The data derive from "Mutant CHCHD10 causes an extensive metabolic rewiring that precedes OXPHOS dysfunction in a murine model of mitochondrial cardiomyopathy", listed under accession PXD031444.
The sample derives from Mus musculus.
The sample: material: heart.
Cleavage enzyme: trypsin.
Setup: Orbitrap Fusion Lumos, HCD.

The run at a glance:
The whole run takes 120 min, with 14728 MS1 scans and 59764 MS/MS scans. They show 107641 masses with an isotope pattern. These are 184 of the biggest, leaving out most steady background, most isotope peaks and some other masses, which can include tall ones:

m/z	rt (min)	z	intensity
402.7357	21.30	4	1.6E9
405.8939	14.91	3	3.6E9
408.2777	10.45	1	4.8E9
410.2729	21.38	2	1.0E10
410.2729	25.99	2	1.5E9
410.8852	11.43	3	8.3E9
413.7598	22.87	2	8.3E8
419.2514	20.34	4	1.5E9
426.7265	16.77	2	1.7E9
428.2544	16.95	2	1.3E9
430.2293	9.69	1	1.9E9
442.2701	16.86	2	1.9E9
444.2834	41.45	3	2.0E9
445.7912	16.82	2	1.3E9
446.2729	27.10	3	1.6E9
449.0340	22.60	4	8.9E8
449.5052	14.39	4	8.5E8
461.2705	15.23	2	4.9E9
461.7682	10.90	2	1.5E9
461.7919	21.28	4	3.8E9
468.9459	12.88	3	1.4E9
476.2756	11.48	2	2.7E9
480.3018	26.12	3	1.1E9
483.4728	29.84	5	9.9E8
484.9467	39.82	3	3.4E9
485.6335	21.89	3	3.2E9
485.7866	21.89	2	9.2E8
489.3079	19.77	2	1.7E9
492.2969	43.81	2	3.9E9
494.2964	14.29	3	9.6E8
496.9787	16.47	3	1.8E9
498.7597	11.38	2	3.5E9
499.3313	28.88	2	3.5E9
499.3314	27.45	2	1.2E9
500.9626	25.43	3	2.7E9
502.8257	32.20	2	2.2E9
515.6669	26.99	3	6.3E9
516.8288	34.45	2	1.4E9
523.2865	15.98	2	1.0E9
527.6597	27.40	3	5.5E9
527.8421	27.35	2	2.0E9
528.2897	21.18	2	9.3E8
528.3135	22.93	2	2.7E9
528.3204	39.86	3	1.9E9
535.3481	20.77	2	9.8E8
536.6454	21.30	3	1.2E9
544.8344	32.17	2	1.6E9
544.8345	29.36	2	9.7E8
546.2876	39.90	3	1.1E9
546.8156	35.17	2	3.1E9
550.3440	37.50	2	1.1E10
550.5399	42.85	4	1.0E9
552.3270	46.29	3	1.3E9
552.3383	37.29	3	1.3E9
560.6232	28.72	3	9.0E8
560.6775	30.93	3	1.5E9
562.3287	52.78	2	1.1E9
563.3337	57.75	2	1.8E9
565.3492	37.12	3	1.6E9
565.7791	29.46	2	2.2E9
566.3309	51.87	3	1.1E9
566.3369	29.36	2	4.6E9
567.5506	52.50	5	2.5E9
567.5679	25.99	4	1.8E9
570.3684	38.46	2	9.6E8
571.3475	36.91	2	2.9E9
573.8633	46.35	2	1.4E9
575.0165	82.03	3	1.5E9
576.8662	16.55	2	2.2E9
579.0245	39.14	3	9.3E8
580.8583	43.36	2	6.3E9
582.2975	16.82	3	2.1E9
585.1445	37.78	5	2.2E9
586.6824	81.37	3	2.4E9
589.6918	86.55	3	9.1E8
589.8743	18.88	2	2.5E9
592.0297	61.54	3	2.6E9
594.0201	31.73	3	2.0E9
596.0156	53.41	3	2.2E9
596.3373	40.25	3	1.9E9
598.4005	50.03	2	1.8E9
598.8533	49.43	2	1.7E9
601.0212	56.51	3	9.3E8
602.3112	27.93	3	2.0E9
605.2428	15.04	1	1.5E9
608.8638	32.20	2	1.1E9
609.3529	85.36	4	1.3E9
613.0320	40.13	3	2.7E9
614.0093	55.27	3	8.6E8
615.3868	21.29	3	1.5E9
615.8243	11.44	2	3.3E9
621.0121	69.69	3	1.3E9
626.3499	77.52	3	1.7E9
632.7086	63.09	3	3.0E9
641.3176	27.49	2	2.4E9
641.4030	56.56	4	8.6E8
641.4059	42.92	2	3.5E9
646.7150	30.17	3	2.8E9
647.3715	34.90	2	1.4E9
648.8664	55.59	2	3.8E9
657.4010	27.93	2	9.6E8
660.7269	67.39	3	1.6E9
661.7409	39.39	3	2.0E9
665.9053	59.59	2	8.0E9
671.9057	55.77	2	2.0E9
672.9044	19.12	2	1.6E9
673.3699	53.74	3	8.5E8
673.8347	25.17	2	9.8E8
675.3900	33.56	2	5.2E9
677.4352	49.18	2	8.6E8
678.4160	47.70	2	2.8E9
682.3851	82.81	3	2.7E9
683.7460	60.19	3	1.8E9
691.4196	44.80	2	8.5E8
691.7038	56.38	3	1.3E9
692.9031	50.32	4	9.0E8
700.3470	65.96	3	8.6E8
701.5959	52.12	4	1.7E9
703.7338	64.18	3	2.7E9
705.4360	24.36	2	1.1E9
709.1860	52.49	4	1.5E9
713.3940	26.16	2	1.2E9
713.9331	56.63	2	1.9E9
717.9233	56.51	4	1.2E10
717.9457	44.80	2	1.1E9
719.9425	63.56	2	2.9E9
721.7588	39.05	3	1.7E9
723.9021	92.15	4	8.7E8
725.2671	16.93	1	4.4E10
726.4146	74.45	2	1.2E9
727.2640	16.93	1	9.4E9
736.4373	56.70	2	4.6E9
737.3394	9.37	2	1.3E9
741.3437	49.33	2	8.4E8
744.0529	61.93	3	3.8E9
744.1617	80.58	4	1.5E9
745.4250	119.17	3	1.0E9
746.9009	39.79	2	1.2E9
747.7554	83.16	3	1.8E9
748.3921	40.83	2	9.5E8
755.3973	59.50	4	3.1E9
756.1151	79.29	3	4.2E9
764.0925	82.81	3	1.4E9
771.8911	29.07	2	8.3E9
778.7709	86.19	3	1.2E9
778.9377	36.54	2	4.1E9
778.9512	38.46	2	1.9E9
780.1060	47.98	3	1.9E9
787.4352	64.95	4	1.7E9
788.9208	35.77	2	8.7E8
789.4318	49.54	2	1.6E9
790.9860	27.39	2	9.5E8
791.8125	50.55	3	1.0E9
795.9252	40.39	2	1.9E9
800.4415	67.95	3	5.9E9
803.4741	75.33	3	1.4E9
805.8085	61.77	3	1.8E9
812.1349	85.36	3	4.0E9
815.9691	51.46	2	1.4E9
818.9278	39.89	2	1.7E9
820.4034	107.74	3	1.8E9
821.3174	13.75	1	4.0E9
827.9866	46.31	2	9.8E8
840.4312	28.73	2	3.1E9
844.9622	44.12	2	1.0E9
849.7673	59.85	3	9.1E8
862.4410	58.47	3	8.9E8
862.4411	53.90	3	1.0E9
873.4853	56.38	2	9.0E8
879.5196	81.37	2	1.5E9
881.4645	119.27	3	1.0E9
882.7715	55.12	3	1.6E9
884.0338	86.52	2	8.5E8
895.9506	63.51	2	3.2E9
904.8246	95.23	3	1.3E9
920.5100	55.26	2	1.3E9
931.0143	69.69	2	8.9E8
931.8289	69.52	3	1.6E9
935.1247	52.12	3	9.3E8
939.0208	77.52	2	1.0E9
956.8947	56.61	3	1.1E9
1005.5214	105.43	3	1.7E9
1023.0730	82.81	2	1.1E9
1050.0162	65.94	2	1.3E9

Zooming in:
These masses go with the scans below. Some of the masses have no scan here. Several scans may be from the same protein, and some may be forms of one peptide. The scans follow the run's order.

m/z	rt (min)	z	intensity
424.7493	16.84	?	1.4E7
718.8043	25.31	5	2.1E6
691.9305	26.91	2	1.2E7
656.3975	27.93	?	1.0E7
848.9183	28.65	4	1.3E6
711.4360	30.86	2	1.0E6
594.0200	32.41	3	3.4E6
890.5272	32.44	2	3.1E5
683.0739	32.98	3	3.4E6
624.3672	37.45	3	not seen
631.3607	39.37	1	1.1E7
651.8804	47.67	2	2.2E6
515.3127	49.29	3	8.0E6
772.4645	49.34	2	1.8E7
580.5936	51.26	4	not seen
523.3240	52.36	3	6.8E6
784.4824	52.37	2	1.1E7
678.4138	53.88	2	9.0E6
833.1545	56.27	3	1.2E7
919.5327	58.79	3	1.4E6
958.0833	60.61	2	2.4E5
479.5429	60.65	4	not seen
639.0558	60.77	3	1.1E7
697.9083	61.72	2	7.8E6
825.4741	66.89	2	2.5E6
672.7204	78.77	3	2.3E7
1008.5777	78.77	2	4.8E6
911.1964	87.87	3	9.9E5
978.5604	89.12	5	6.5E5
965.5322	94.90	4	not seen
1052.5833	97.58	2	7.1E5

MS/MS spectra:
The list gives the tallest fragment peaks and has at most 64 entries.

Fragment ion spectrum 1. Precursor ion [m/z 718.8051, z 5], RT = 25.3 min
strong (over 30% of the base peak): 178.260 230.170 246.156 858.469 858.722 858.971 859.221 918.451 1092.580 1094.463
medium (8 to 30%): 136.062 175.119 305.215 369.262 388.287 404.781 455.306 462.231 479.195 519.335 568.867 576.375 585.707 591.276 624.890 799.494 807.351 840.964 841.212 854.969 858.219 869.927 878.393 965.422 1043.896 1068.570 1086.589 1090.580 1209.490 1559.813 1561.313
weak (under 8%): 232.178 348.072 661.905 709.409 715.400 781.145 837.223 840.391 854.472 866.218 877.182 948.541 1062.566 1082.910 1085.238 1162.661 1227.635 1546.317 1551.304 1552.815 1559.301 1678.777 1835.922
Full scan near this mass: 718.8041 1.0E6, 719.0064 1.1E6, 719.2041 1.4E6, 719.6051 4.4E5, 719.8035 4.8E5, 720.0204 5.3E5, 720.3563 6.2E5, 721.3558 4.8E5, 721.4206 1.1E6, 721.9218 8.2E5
Assignments: 175.12 y1, 246.16 y2, 305.22 whole tag, 369.26 b1^2, 404.78 b2^2, 455.31 b3^2, 462.23 y4, 519.34 b4^2, 568.87 b5^2, 585.71 b8^3, 591.28 y5, 661.91 b7^2, 715.40 p-17^5, 807.35 y7, 869.93 y13^2, 878.39 y8, 918.45 y14^2, 965.42 y9, 1094.46 y10, 1209.49 y11, 1227.64 y17^2, 1835.92 y14
Top hit: [+304.2071]-K[+304.2071]ATQVGEK[+304.2071]PPK[+304.2071]DESASEESEAR [secure]
From: Vasodilator-stimulated phosphoprotein (Vasp, P70460)

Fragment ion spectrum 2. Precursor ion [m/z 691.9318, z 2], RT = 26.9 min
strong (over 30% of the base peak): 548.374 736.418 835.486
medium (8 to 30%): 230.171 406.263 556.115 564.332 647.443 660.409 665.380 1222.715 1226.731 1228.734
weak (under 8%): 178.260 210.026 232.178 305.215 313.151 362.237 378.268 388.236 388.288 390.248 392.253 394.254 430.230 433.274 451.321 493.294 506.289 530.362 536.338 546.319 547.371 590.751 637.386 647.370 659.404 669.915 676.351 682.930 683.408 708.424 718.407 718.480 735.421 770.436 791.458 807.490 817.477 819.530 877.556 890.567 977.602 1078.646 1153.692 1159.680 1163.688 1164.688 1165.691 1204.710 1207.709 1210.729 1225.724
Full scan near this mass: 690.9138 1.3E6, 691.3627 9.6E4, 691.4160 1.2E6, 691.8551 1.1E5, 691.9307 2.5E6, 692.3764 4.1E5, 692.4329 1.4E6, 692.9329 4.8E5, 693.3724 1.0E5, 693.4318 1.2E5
Assignments: 305.22 whole tag, 378.27 a1, 406.26 b1, 451.32 y1, 493.29 b2, 530.36 y2-18, 536.34 a3, 546.32 b3-18, 548.37 y2, 564.33 b3, 637.39 a4, 647.37 b4-18, 647.44 y3, 665.38 b4, 682.93 p-18^2, 708.42 a5, 718.41 b5-18, 718.48 y4, 736.42 b5, 807.49 a6, 817.48 b6-18, 819.53 y5, 835.49 b6, 890.57 y6, 977.60 y7
Top hit: [+304.2071]-TSATAVPK[+304.2071] [secure]
From: Nascent polypeptide-associated complex subunit alpha, muscle-specific form (Naca, P70670)

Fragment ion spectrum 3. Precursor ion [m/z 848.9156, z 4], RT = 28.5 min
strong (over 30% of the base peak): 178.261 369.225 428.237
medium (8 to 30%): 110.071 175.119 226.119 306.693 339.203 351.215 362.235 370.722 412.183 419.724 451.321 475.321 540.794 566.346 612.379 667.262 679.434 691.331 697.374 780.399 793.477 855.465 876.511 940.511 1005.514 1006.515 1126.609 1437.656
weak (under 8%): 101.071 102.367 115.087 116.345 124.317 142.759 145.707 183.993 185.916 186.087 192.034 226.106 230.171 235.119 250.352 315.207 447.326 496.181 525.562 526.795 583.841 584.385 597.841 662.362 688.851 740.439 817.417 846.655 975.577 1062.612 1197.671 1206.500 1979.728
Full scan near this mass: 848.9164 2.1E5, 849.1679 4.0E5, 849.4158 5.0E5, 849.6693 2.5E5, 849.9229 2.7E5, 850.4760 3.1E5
Assignments: 101.07 immonium Q, 110.07 immonium H, 175.12 y1, 226.12 PQ internal, 235.12 PH internal, 306.69 b3^2, 339.20 PQL internal, 351.22 y3-18, 362.24 b1, 369.23 y3, 370.72 b4^2, 412.18 PAQD internal, 419.72 b5-17^2, 428.24 b5^2, 447.33 a2, 475.32 b2, 540.79 b7^2, 584.39 a3, 612.38 b3, 667.26 PHC[+57.0215]GTN internal, 697.37 b10^2, 740.44 b4, 780.40 y7, 817.42 b13-17^2, 855.47 b5, 1005.51 y9, 1437.66 y13
Top hit: [+304.2071]-GIHQDPQLEAEAGAPHC[+57.0215]GTNPQPAQDPPR [probable]
From: LIM and calponin homology domains-containing protein 1 (Limch1, Q3UH68)

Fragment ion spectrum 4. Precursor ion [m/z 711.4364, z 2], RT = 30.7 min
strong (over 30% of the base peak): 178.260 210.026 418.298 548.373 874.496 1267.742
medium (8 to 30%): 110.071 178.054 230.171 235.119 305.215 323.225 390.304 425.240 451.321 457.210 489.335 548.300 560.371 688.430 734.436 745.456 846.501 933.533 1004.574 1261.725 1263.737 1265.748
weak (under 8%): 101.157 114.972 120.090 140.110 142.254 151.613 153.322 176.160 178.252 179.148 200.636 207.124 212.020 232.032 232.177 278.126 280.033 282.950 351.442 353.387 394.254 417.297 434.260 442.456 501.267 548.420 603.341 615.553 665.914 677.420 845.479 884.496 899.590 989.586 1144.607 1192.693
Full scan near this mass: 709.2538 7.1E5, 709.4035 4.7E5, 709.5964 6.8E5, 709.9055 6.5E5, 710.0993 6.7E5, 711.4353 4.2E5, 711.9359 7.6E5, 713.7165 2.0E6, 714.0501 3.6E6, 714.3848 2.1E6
Assignments: 305.22 whole tag, 390.30 a1, 418.30 b1, 451.32 y1, 489.34 b2, 548.37 y2, 560.37 b3, 677.42 y3, 688.43 b4, 734.44 y4, 745.46 b5, 846.50 a6, 874.50 b6, 933.53 y6, 1004.57 y7
Top hit: [+304.2071]-LAAQGEPK[+304.2071] [secure]
From: Mitochondrial thiamine pyrophosphate carrier (Slc25a19, Q9DAM5)

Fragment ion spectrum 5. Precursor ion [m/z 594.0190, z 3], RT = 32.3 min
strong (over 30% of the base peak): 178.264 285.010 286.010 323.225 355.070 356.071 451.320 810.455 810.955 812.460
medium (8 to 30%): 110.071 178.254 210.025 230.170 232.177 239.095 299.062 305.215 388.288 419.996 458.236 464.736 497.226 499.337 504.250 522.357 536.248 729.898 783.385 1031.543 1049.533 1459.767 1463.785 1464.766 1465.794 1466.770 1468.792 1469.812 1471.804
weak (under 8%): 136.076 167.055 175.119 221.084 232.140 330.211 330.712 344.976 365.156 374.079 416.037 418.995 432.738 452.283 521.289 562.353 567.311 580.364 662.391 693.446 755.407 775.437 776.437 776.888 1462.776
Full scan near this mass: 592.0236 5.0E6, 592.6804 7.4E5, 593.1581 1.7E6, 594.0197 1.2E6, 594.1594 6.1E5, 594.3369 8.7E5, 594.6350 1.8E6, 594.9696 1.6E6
Assignments: 305.22 whole tag, 451.32 y1, 452.28 b1, 499.34 y4^2, 567.31 b2, 783.39 b4
Top hit: [+304.2071]-FDESGK[+304.2071]GK[+304.2071] [probable]
From: Tubulin polymerization-promoting protein family member 3 (Tppp3, Q9CRB6) (or a close relative)

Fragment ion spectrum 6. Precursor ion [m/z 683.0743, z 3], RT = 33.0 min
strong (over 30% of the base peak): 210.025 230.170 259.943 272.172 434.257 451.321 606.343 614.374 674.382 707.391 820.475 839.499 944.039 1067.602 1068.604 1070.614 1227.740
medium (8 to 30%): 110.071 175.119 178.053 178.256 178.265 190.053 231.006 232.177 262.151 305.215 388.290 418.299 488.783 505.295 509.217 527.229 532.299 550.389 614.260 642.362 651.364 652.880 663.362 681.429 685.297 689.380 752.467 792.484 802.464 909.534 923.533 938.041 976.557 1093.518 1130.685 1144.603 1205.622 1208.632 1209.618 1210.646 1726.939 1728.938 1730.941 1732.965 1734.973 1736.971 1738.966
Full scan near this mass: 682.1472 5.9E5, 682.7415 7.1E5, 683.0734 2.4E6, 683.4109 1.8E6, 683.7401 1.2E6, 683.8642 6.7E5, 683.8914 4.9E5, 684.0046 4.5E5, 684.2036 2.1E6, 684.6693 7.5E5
Assignments: 305.22 whole tag, 434.26 b1, 451.32 y1, 505.30 b2, 606.34 b3, 614.37 y5^2, 689.38 b4-18, 707.39 b4, 792.48 a5, 802.46 b5-18, 820.48 b5, 1130.69 y4, 1227.74 y5
Top hit: [+304.2071]-EATTIPSC[+57.0215]K[+304.2071]K[+304.2071] [secure]
From: Nascent polypeptide-associated complex subunit alpha, muscle-specific form (Naca, P70670)

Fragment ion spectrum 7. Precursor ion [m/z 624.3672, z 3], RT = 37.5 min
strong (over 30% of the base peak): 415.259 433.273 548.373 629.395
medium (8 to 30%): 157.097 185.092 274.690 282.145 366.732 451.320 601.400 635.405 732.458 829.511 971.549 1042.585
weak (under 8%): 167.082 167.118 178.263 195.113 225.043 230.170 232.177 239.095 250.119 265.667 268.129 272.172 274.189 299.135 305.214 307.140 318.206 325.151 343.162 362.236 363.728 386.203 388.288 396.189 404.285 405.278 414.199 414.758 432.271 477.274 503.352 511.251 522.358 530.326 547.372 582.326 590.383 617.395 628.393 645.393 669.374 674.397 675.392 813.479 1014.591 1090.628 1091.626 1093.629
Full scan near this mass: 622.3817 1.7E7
Assignments: 157.10 PS-28 internal, 167.08 PS-18 internal, 167.12 PP-28 internal, 185.09 PS internal, 195.11 PP internal, 274.69 y2^2, 282.15 PPS internal, 305.21 whole tag, 318.21 y3^2, 343.16 PSTG internal, 362.24 b1, 366.73 y4^2, 405.28 a2, 414.20 PSTGA internal, 415.26 y5^2, 433.27 b2, 451.32 y1, 511.25 PSTGAP internal, 530.33 b3, 548.37 y2, 601.40 a4, 617.40 y3-18, 629.40 b4, 635.41 y3, 732.46 y4, 813.48 b6, 829.51 y5, 971.55 b8, 1014.59 a9, 1042.59 b9
Top hit: [+304.2071]-GAPVPSTGAPPSPK[+304.2071] [secure]
From: Nascent polypeptide-associated complex subunit alpha, muscle-specific form (Naca, P70670)

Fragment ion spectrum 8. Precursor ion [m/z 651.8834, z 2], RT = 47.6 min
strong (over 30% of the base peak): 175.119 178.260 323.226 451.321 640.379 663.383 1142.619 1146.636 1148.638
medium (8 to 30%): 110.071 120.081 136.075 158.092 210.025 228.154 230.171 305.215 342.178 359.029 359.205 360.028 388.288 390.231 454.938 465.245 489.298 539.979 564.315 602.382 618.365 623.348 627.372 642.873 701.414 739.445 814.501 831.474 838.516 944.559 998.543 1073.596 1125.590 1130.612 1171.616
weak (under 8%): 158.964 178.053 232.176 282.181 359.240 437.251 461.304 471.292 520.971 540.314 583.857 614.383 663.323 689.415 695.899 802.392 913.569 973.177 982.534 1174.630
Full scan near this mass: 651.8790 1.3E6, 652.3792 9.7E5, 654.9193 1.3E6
Assignments: 158.09 y1-17, 175.12 y1, 282.18 PAL internal, 305.22 whole tag, 342.18 y3-17, 359.21 y3, 437.25 a1, 465.25 b1, 564.32 b2, 623.35 y6-17, 640.38 y6, 642.87 p-18^2, 663.38 b3, 739.45 y7, 831.47 b5, 838.52 y8, 944.56 b6
Top hit: [+304.2071]-C[+57.0215]VVPALPSR [secure]
From: Nascent polypeptide-associated complex subunit alpha, muscle-specific form (Naca, P70670)

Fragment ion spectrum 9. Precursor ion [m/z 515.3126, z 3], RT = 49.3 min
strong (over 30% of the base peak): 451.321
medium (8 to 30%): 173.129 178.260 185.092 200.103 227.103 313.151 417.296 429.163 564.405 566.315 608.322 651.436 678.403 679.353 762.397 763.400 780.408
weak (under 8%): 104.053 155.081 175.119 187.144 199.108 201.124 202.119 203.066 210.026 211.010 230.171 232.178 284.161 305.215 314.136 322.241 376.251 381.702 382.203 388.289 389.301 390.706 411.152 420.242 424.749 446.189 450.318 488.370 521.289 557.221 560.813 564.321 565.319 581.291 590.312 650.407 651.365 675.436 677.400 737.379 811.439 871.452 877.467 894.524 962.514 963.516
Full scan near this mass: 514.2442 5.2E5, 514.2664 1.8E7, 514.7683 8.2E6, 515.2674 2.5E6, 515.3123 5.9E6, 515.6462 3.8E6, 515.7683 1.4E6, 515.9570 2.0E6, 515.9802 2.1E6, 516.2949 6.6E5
Assignments: 173.13 LS-28 internal, 201.12 LS internal, 305.22 whole tag, 420.24 b1, 451.32 y1, 521.29 b2, 564.41 y2, 590.31 b3-18, 608.32 b3, 651.37 a4, 651.44 y3, 679.35 b4, 762.40 b5-18, 780.41 b5, 962.51 b7-18
Top hit: [+304.2071]-DTSATLSLK[+304.2071] [secure]
From: Nascent polypeptide-associated complex subunit alpha, muscle-specific form (Naca, P70670)

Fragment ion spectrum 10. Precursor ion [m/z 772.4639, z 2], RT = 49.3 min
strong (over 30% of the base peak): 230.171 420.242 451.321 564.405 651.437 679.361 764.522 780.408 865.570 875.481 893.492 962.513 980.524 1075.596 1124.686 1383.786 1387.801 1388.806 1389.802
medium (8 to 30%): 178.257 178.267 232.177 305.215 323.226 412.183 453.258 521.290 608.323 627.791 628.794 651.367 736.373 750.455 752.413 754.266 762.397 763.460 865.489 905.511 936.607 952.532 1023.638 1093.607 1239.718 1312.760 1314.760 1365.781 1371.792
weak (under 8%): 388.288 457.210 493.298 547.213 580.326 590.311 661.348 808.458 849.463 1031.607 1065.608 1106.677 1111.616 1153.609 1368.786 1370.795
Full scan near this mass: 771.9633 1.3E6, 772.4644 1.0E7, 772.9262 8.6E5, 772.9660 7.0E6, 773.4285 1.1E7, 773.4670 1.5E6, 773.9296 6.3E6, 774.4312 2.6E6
Same neutral mass as scan 9, at another charge and at about the same time. Recurring here: scan 9's b1, b2, b3, b4, b5, y1, y2 and y3.
Assignments: 305.22 whole tag, 420.24 b1, 451.32 y1, 493.30 a2, 521.29 b2, 564.41 y2, 580.33 a3, 590.31 b3-18, 608.32 b3, 651.37 a4, 651.44 y3, 661.35 b4-18, 679.36 b4, 752.41 a5, 762.40 b5-18, 763.46 p-18^2, 764.52 y4, 780.41 b5, 865.57 y5, 875.48 b6-18, 893.49 b6, 936.61 y6, 952.53 a7, 962.51 b7-18, 980.52 b7, 1023.64 y7, 1065.61 a8, 1075.60 b8-18, 1093.61 b8, 1106.68 y8-18, 1124.69 y8
Top hit: [+304.2071]-DTSATLSLK[+304.2071] [secure]
From: Nascent polypeptide-associated complex subunit alpha, muscle-specific form (Naca, P70670)

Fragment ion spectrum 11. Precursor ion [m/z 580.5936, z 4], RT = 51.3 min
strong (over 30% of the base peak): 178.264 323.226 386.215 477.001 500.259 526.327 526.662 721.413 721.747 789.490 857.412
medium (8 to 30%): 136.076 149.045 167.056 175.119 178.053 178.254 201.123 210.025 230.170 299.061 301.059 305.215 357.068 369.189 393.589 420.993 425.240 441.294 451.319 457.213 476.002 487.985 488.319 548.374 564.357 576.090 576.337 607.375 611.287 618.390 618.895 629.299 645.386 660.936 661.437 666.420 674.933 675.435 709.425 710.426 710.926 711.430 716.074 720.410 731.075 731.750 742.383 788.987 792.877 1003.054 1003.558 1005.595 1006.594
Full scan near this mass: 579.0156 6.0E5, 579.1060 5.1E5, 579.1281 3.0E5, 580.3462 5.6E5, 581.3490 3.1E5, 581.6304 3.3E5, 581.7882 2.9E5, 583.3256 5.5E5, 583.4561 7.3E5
Assignments: 175.12 y1, 305.22 whole tag, 369.19 y3-17, 386.22 y3, 393.59 b5^3, 487.99 b8^3, 488.32 b8^3 iso1, 500.26 y4, 526.33 b9^3, 526.66 b9^3 iso1, 576.09 p-17^4, 576.34 p-17^4 iso1, 611.29 y5-18, 618.39 b6^2, 618.90 b6^2 iso1, 629.30 y5, 666.42 b7-17^2, 674.93 b7^2, 675.44 b7^2 iso1, 742.38 y6, 788.99 b9^2, 789.49 b9^2 iso1, 857.41 y7, 1006.59 b13-18^2
Top hit: [+304.2071]-RK[+304.2071]GVEGLIDIENPNR selected as M+1 [secure]
From: 28 kDa heat- and acid-stable phosphoprotein (Pdap1, Q3UHX2)

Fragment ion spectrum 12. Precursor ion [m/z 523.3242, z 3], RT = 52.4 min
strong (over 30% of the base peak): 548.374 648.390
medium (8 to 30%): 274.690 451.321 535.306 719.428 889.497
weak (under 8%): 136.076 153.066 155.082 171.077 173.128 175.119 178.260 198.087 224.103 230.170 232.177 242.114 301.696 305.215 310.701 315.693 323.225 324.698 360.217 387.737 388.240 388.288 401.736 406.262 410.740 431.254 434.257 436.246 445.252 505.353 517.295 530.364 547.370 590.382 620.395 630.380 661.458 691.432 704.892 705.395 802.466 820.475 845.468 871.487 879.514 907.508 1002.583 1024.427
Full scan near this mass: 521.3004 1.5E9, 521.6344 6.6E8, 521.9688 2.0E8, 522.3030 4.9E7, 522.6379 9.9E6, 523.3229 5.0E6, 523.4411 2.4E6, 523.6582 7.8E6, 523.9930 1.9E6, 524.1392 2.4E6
Assignments: 274.69 y2^2, 305.22 whole tag, 406.26 a1, 434.26 b1, 451.32 y1, 517.30 b2-18, 530.36 y2-18, 535.31 b2, 548.37 y2, 620.40 a3, 630.38 b3-18, 648.39 b3, 661.46 y3, 691.43 a4, 719.43 b4, 802.47 b5-18, 820.48 b5, 879.51 a6, 889.50 b6-18, 907.51 b6, 1002.58 b7-18
Top hit: [+304.2071]-ETLATSIPK[+304.2071] [secure]
From: Nascent polypeptide-associated complex subunit alpha, muscle-specific form (Naca, P70670)

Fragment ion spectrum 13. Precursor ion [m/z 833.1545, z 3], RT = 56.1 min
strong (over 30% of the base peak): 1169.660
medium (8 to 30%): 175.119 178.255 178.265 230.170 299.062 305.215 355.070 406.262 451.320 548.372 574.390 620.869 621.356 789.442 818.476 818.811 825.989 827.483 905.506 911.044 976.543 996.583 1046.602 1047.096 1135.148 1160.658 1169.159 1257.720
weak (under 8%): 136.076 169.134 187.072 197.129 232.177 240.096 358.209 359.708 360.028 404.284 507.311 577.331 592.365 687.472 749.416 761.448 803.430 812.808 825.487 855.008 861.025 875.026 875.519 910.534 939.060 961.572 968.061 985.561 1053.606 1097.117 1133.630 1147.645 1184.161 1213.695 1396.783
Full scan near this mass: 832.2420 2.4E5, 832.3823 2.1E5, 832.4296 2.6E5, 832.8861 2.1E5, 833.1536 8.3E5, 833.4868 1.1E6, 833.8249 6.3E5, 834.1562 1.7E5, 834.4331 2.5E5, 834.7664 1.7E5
Assignments: 175.12 y1, 305.22 whole tag, 358.21 y3-17, 406.26 b1, 507.31 b2, 577.33 y5, 620.87 b10^2, 621.36 b4, 749.42 y7, 761.45 b13^2, 789.44 b6, 825.49 b15^2, 825.99 b15^2 iso1, 827.48 p-17^3, 855.01 y17^2, 875.03 b16^2, 875.52 b16^2 iso1, 905.51 y9, 910.53 b17^2, 939.06 y19^2, 976.54 y10, 985.56 b8, 1046.60 y22^2, 1047.10 y22^2 iso1, 1053.61 b20-17^2, 1097.12 b21-17^2, 1160.66 y12, 1257.72 y13, 1396.78 y14-17
Top hit: [+304.2071]-TTGGPAPVVRPAIAGVATTTSLR [secure]
From: Nascent polypeptide-associated complex subunit alpha, muscle-specific form (Naca, P70670)

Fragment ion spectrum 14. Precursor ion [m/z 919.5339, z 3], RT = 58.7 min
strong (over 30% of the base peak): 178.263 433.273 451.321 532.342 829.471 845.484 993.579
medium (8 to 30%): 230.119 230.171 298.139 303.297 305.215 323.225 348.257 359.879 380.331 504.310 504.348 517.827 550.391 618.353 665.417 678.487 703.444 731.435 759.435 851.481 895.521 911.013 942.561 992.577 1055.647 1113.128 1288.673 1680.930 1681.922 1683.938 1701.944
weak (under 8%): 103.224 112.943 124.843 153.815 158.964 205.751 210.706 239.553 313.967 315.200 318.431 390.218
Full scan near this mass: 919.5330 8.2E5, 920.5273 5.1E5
Assignments: 298.14 PAE internal, 305.22 whole tag, 433.27 b1, 504.35 a2, 532.34 b2, 759.44 y11^2, 829.47 b5, 851.48 y13^2, 942.56 b6, 1055.65 b7, 1113.13 y18^2, 1683.94 y13-18, 1701.94 y13
Top hit: [+304.2071]-QVPAEILPSPQK[+304.2071]TPEVTASR [probable]
From: Nascent polypeptide-associated complex subunit alpha, muscle-specific form (Naca, P70670)
Probably mixed in: [+304.2071]-AQNLNPMVDVK[+304.2071], 2+, precursor 919.03. Ions: 451.32 y1, 504.31 b2, 550.39 y2, 618.35 b3, 665.42 y3, 731.44 b4, 845.48 b5, 895.52 y5, 992.58 y6

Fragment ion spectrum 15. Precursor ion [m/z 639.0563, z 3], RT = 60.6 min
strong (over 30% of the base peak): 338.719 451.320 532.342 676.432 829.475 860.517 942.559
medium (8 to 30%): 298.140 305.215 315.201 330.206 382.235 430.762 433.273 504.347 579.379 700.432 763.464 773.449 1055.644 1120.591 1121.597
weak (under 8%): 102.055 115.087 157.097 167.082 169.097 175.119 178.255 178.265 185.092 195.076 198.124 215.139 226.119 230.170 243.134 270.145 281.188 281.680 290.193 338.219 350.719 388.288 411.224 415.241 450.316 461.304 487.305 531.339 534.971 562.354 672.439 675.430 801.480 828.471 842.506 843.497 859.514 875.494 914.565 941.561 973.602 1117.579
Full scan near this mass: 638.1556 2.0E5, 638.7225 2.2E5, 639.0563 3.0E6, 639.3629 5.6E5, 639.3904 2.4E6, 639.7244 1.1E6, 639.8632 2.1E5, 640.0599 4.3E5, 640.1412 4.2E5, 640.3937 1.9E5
Against scan 14, this peptide measures about 841.43 Da lighter. The peaks in common include that scan's b1, b2, b5, b6 and b7. Moved by the same mass, divided by the ion's charge: scan 14's y11^2 to 338.72 (y3^2 here), y13 to 860.52 (y5 here), y13^2 to 430.76 (y5^2 here).
Assignments: 102.06 immonium E, 157.10 PS-28 internal, 167.08 PS-18 internal, 169.10 PA internal, 185.09 PS internal, 198.12 PQ-28 internal, 215.14 EI-28 internal, 226.12 PQ internal, 243.13 EI internal, 281.68 y2-17^2, 290.19 y2^2, 298.14 PAE internal, 305.22 whole tag, 330.21 y3-17^2, 338.72 y3^2, 382.24 y4^2, 411.22 PAEI internal, 430.76 y5^2, 433.27 b1, 451.32 y1, 487.31 y6^2, 504.35 a2, 532.34 b2, 562.35 y2-17, 579.38 y2, 672.44 a4, 676.43 y3, 700.43 b4, 763.46 y4, 801.48 a5, 829.48 b5, 842.51 y5-18, 843.50 y5-17, 860.52 y5, 914.57 a6, 942.56 b6, 973.60 y6, 1055.64 b7
Top hit: [+304.2071]-QVPAEILPSPQK[+304.2071] [secure]
From: Nascent polypeptide-associated complex subunit alpha, muscle-specific form (Naca, P70670)

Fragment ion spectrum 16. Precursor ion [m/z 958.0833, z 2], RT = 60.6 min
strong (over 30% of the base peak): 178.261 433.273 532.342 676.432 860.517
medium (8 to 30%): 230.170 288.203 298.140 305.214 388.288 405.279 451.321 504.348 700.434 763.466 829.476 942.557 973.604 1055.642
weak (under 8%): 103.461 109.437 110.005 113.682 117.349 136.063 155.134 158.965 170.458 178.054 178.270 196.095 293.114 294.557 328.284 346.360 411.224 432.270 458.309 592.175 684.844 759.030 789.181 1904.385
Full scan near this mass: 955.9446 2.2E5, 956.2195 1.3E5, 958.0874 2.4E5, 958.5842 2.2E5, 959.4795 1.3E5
The same neutral mass as scan 15, in a different charge state and at about the same time. The peaks in common include that scan's b5, b6, b7, y1, y3, y4, y5 and y6.
Assignments: 298.14 PAE internal, 305.21 whole tag, 405.28 a1, 411.22 PAEI internal, 433.27 b1, 451.32 y1, 504.35 a2, 532.34 b2, 676.43 y3, 700.43 b4, 763.47 y4, 829.48 b5, 860.52 y5, 942.56 b6, 973.60 y6, 1055.64 b7
Top hit: [+304.2071]-QVPAEILPSPQK[+304.2071] [secure]
From: Nascent polypeptide-associated complex subunit alpha, muscle-specific form (Naca, P70670)

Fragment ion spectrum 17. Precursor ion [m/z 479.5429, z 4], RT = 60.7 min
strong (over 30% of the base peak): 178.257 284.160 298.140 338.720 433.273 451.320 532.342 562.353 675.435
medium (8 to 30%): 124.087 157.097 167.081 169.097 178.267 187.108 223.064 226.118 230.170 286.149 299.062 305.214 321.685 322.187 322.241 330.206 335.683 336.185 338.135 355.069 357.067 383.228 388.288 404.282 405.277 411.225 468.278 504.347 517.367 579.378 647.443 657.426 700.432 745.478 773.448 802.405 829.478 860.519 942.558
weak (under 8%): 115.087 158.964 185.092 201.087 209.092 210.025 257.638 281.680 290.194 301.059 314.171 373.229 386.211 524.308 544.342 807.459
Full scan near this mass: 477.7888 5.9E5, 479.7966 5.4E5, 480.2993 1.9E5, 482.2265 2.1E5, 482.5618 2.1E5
Same neutral mass as scan 15, at another charge and at about the same time. Shared peaks include scan 15's b4, b5, b6, y1, y2, y2^2, y3^2 and y5.
Assignments: 157.10 PS-28 internal, 167.08 PS-18 internal, 169.10 PA internal, 185.09 PS internal, 201.09 AE internal, 226.12 PQ internal, 281.68 y2-17^2, 290.19 y2^2, 298.14 PAE internal, 305.21 whole tag, 314.17 AEI internal, 330.21 y3-17^2, 338.72 y3^2, 373.23 y4-18^2, 405.28 a1, 411.23 PAEI internal, 433.27 b1, 451.32 y1, 504.35 a2, 524.31 PAEIL internal, 532.34 b2, 562.35 y2-17, 579.38 y2, 700.43 b4, 829.48 b5, 860.52 y5, 942.56 b6
Top hit: [+304.2071]-QVPAEILPSPQK[+304.2071] [secure]
From: Nascent polypeptide-associated complex subunit alpha, muscle-specific form (Naca, P70670)

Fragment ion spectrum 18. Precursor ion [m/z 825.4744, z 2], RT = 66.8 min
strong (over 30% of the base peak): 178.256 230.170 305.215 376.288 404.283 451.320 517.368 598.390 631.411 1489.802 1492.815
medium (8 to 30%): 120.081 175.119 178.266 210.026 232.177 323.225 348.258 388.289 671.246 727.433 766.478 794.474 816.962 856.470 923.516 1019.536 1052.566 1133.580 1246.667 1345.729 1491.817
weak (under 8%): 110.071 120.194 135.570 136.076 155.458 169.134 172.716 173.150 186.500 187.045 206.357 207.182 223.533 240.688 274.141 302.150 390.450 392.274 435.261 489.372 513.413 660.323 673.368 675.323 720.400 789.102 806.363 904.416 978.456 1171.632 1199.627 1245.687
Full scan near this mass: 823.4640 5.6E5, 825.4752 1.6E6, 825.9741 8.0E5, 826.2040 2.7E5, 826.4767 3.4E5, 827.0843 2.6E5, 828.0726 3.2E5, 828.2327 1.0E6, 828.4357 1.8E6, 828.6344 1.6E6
Assignments: 120.08 immonium F, 136.08 immonium Y, 305.22 whole tag, 376.29 a1, 404.28 b1, 451.32 y1, 489.37 a2, 517.37 b2, 598.39 y2, 631.41 b3, 727.43 y3, 766.48 a4, 794.47 b4, 816.96 p-17^2, 856.47 y4, 923.52 b5, 1019.54 y5, 1052.57 b6, 1133.58 y6, 1171.63 a7, 1199.63 b7, 1246.67 y7
Top hit: [+304.2071]-VINYEEFK[+304.2071] [secure]
From: Tubulin polymerization-promoting protein family member 3 (Tppp3, Q9CRB6)

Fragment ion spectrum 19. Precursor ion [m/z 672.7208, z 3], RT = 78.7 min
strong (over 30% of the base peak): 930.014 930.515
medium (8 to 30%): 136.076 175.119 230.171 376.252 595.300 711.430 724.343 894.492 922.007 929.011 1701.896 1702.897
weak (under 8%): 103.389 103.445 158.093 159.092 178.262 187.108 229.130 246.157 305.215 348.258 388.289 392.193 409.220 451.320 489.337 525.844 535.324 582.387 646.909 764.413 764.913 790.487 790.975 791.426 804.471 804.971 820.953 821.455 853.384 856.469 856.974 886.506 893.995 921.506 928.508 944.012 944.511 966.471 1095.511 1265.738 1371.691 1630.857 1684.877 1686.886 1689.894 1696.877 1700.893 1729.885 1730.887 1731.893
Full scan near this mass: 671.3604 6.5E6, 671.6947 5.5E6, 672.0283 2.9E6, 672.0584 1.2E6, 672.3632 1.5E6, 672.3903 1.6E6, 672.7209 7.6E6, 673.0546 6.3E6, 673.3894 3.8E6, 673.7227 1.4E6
Assignments: 136.08 immonium Y, 158.09 y1-17, 159.09 immonium W, 175.12 y1, 229.13 y2-17, 246.16 y2, 305.22 whole tag, 348.26 a1, 376.25 b1, 392.19 y3-17, 409.22 y3, 489.34 b2, 525.84 b4^2, 582.39 b5^2, 595.30 y4, 646.91 b6^2, 711.43 b7^2, 724.34 y5, 764.41 y9^2, 764.91 y9^2 iso1, 804.47 b8^2, 804.97 b8^2 iso1, 820.95 y10^2, 821.46 y10^2 iso1, 853.38 y6, 966.47 y7, 1095.51 y8
Top hit: [+304.2071]-AIK[+304.2071]ELEEWYAR [secure]
From: Clathrin light chain A (Clta, O08585)

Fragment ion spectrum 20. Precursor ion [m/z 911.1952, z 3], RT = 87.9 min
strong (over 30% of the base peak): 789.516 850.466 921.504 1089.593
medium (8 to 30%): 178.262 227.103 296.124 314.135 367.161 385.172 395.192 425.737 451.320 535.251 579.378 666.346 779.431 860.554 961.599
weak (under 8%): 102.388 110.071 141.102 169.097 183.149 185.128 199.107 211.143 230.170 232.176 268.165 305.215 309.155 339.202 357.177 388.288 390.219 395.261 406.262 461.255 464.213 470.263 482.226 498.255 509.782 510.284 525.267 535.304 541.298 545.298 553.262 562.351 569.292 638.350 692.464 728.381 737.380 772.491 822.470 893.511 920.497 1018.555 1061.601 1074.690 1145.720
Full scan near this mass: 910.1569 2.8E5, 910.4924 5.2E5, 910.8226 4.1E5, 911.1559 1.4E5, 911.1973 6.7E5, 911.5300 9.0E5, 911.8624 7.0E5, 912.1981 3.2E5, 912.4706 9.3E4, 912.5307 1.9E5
Assignments: 141.10 AP-28 internal, 169.10 AP internal, 183.15 PI-28 internal, 185.13 LA internal, 199.11 PE-28 internal, 211.14 PI internal, 227.10 PE internal, 296.12 PES-18 internal, 305.22 whole tag, 314.14 PES internal, 339.20 PIQ internal, 385.17 APES internal, 395.19 PAPE internal, 395.26 y4^2, 406.26 b1, 451.32 y1, 482.23 PAPES internal, 498.26 PESAL internal, 535.30 b2, 553.26 PAPESA internal, 562.35 y2-17, 569.29 PESALA internal, 579.38 y2, 638.35 a3, 666.35 b3, 692.46 y3, 772.49 y4-17, 779.43 b4, 789.52 y4, 822.47 a5, 850.47 b5, 860.55 y5, 893.51 a6, 921.50 b6, 961.60 y6, 1018.56 b7, 1061.60 a8, 1074.69 y7, 1089.59 b8, 1145.72 y8
Top hit: [+304.2071]-TEMLAAPAPESALAITAPIQK[+304.2071] [secure]
From: Nascent polypeptide-associated complex subunit alpha, muscle-specific form (Naca, P70670)

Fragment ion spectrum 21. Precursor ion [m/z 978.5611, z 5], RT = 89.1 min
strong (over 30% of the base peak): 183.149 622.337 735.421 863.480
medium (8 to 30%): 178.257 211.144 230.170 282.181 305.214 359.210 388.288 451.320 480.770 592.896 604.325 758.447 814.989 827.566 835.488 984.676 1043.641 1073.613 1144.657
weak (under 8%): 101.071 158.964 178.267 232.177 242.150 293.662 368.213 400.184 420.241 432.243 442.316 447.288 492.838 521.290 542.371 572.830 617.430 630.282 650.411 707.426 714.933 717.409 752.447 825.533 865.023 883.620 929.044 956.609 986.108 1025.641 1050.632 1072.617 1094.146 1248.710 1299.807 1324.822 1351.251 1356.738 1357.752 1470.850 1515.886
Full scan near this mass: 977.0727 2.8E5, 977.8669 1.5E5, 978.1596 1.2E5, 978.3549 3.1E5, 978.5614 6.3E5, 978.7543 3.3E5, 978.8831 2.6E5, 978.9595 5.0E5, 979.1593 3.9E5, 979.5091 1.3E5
Assignments: 101.07 immonium Q, 183.15 PL-28 internal, 211.14 PL internal, 242.15 LQ internal, 282.18 PLA internal, 305.21 whole tag, 400.18 PSSQ internal, 420.24 b1, 442.32 y2^2, 451.32 y1, 492.84 y3^2, 521.29 b2, 542.37 y4^2, 592.90 y5^2, 604.33 b3-18, 617.43 ALK[+304.2071] internal, 622.34 b3, 650.41 y6^2, 707.43 a4, 714.93 y7^2, 717.41 b4-18, 735.42 b4, 758.45 y8^2, 814.99 y9^2, 827.57 PIALK[+304.2071] internal, 835.49 a5, 863.48 b5, 883.62 y2, 929.04 y11^2, 956.61 PIALK[+304.2071]E internal, 984.68 y3, 986.11 b13^2, 1050.63 b14^2, 1072.62 y14^2, 1073.61 b7, 1094.15 b15^2, 1144.66 b8, 1248.71 y27^3, 1299.81 y6, 1351.25 y20^2, 1515.89 y8
Top hit: [+304.2071]-DTTLQPLAPIALK[+304.2071]ESPSSQSASSLEVLSEDTVTK[+304.2071]K[+304.2071] selected as M+1 [secure]
From: Nascent polypeptide-associated complex subunit alpha, muscle-specific form (Naca, P70670)

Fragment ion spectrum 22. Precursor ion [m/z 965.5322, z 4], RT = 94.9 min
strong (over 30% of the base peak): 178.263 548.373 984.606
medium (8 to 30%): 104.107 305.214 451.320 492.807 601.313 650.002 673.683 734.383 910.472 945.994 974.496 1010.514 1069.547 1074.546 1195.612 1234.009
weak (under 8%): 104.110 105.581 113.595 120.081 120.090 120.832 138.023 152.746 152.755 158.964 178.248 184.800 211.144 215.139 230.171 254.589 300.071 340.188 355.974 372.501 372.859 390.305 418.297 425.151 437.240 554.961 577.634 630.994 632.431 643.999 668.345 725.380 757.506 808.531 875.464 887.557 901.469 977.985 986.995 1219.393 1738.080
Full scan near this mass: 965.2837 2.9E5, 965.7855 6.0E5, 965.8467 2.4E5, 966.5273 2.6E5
Assignments: 211.14 PL internal, 215.14 LT internal, 305.21 whole tag, 340.19 PLE internal, 437.24 PPLE internal, 451.32 y1, 492.81 y6^2, 548.37 y2, 725.38 b11-18^2, 734.38 b11^2, 887.56 y5, 901.47 b15-18^2, 910.47 b15^2, 945.99 b16^2, 974.50 b17^2, 984.61 y6, 1069.55 b7, 1074.55 b19^2
Top hit: [+304.2071]-SSVC[+57.0215]PPHPLTSPPSAAGAELGALTASIPPLEPK[+304.2071] selected as M+1 [probable]
From: Nascent polypeptide-associated complex subunit alpha, muscle-specific form (Naca, P70670)

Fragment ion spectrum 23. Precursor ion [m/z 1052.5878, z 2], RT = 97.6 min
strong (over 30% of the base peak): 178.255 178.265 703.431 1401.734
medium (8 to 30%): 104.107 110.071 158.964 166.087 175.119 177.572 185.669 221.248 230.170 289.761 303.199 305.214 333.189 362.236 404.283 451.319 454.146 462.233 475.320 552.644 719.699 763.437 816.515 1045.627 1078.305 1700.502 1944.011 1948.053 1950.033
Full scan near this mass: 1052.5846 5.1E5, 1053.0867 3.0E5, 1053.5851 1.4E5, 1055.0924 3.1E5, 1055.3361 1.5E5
Assignments: 175.12 y1, 305.21 whole tag, 333.19 y3, 362.24 b1, 462.23 y4, 475.32 b2, 703.43 b4, 816.52 b5, 1045.63 b7, 1401.73 y12
Top hit: [+304.2071]-GLLDLTQQVLQEEGTR [secure]
From: Mitochondrial thiamine pyrophosphate carrier (Slc25a19, Q9DAM5)

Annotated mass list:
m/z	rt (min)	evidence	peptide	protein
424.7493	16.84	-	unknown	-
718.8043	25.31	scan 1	[+304.2071]-K[+304.2071]ATQVGEK[+304.2071]PPK[+304.2071]DESASEESEAR	Vasp
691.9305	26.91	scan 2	[+304.2071]-TSATAVPK[+304.2071]	Naca
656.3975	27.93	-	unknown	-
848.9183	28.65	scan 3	[+304.2071]-GIHQDPQLEAEAGAPHC[+57.0215]GTNPQPAQDPPR	Limch1
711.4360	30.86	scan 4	[+304.2071]-LAAQGEPK[+304.2071]	Slc25a19
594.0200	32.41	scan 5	[+304.2071]-FDESGK[+304.2071]GK[+304.2071]	Tppp3 (or a close relative)
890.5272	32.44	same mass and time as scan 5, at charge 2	[+304.2071]-FDESGK[+304.2071]GK[+304.2071]	Tppp3 (or a close relative)
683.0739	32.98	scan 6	[+304.2071]-EATTIPSC[+57.0215]K[+304.2071]K[+304.2071]	Naca
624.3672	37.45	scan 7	[+304.2071]-GAPVPSTGAPPSPK[+304.2071]	Naca
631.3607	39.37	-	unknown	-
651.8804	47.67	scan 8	[+304.2071]-C[+57.0215]VVPALPSR	Naca
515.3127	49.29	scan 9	[+304.2071]-DTSATLSLK[+304.2071]	Naca
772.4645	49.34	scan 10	[+304.2071]-DTSATLSLK[+304.2071]	Naca
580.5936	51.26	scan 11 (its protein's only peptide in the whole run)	[+304.2071]-RK[+304.2071]GVEGLIDIENPNR selected as M+1	Pdap1 (rests on one peptide)
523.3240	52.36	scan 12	[+304.2071]-ETLATSIPK[+304.2071]	Naca
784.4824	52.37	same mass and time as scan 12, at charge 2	[+304.2071]-ETLATSIPK[+304.2071]	Naca
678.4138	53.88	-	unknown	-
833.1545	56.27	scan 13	[+304.2071]-TTGGPAPVVRPAIAGVATTTSLR	Naca
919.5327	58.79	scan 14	[+304.2071]-QVPAEILPSPQK[+304.2071]TPEVTASR	Naca
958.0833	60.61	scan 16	[+304.2071]-QVPAEILPSPQK[+304.2071]	Naca
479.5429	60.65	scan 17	[+304.2071]-QVPAEILPSPQK[+304.2071]	Naca
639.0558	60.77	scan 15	[+304.2071]-QVPAEILPSPQK[+304.2071]	Naca
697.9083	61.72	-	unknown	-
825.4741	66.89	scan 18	[+304.2071]-VINYEEFK[+304.2071]	Tppp3
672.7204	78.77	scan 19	[+304.2071]-AIK[+304.2071]ELEEWYAR	Clta
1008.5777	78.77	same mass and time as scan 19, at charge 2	[+304.2071]-AIK[+304.2071]ELEEWYAR	Clta
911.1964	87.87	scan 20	[+304.2071]-TEMLAAPAPESALAITAPIQK[+304.2071]	Naca
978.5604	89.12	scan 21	[+304.2071]-DTTLQPLAPIALK[+304.2071]ESPSSQSASSLEVLSEDTVTK[+304.2071]K[+304.2071] selected as M+1	Naca
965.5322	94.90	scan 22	[+304.2071]-SSVC[+57.0215]PPHPLTSPPSAAGAELGALTASIPPLEPK[+304.2071] selected as M+1	Naca
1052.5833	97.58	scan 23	[+304.2071]-GLLDLTQQVLQEEGTR	Slc25a19

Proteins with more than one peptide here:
- Scans 2, 6, 7, 8, 9, 10, 12, 13, 14, 15, 16, 17, 20, 21 and 22: 12 peptides of Nascent polypeptide-associated complex subunit alpha, muscle-specific form (Naca, P70670). These scans cover residues 146-178, 322-330, 505-562, 754-767, 782-801, 826-842, 885-893, 1671-1680 and 1786-1806 of its 2187 residues.
- Scans 4 and 23: 2 peptides of Mitochondrial thiamine pyrophosphate carrier (Slc25a19, Q9DAM5). These scans cover residues 146-153 and 264-279 of its 318 residues.
- Scans 5 and 18: 2 peptides of Tubulin polymerization-promoting protein family member 3 (Tppp3, Q9CRB6). These scans cover residues 69-76 and 139-146 of its 176 residues. 1 of the peptides could also come from a close relative.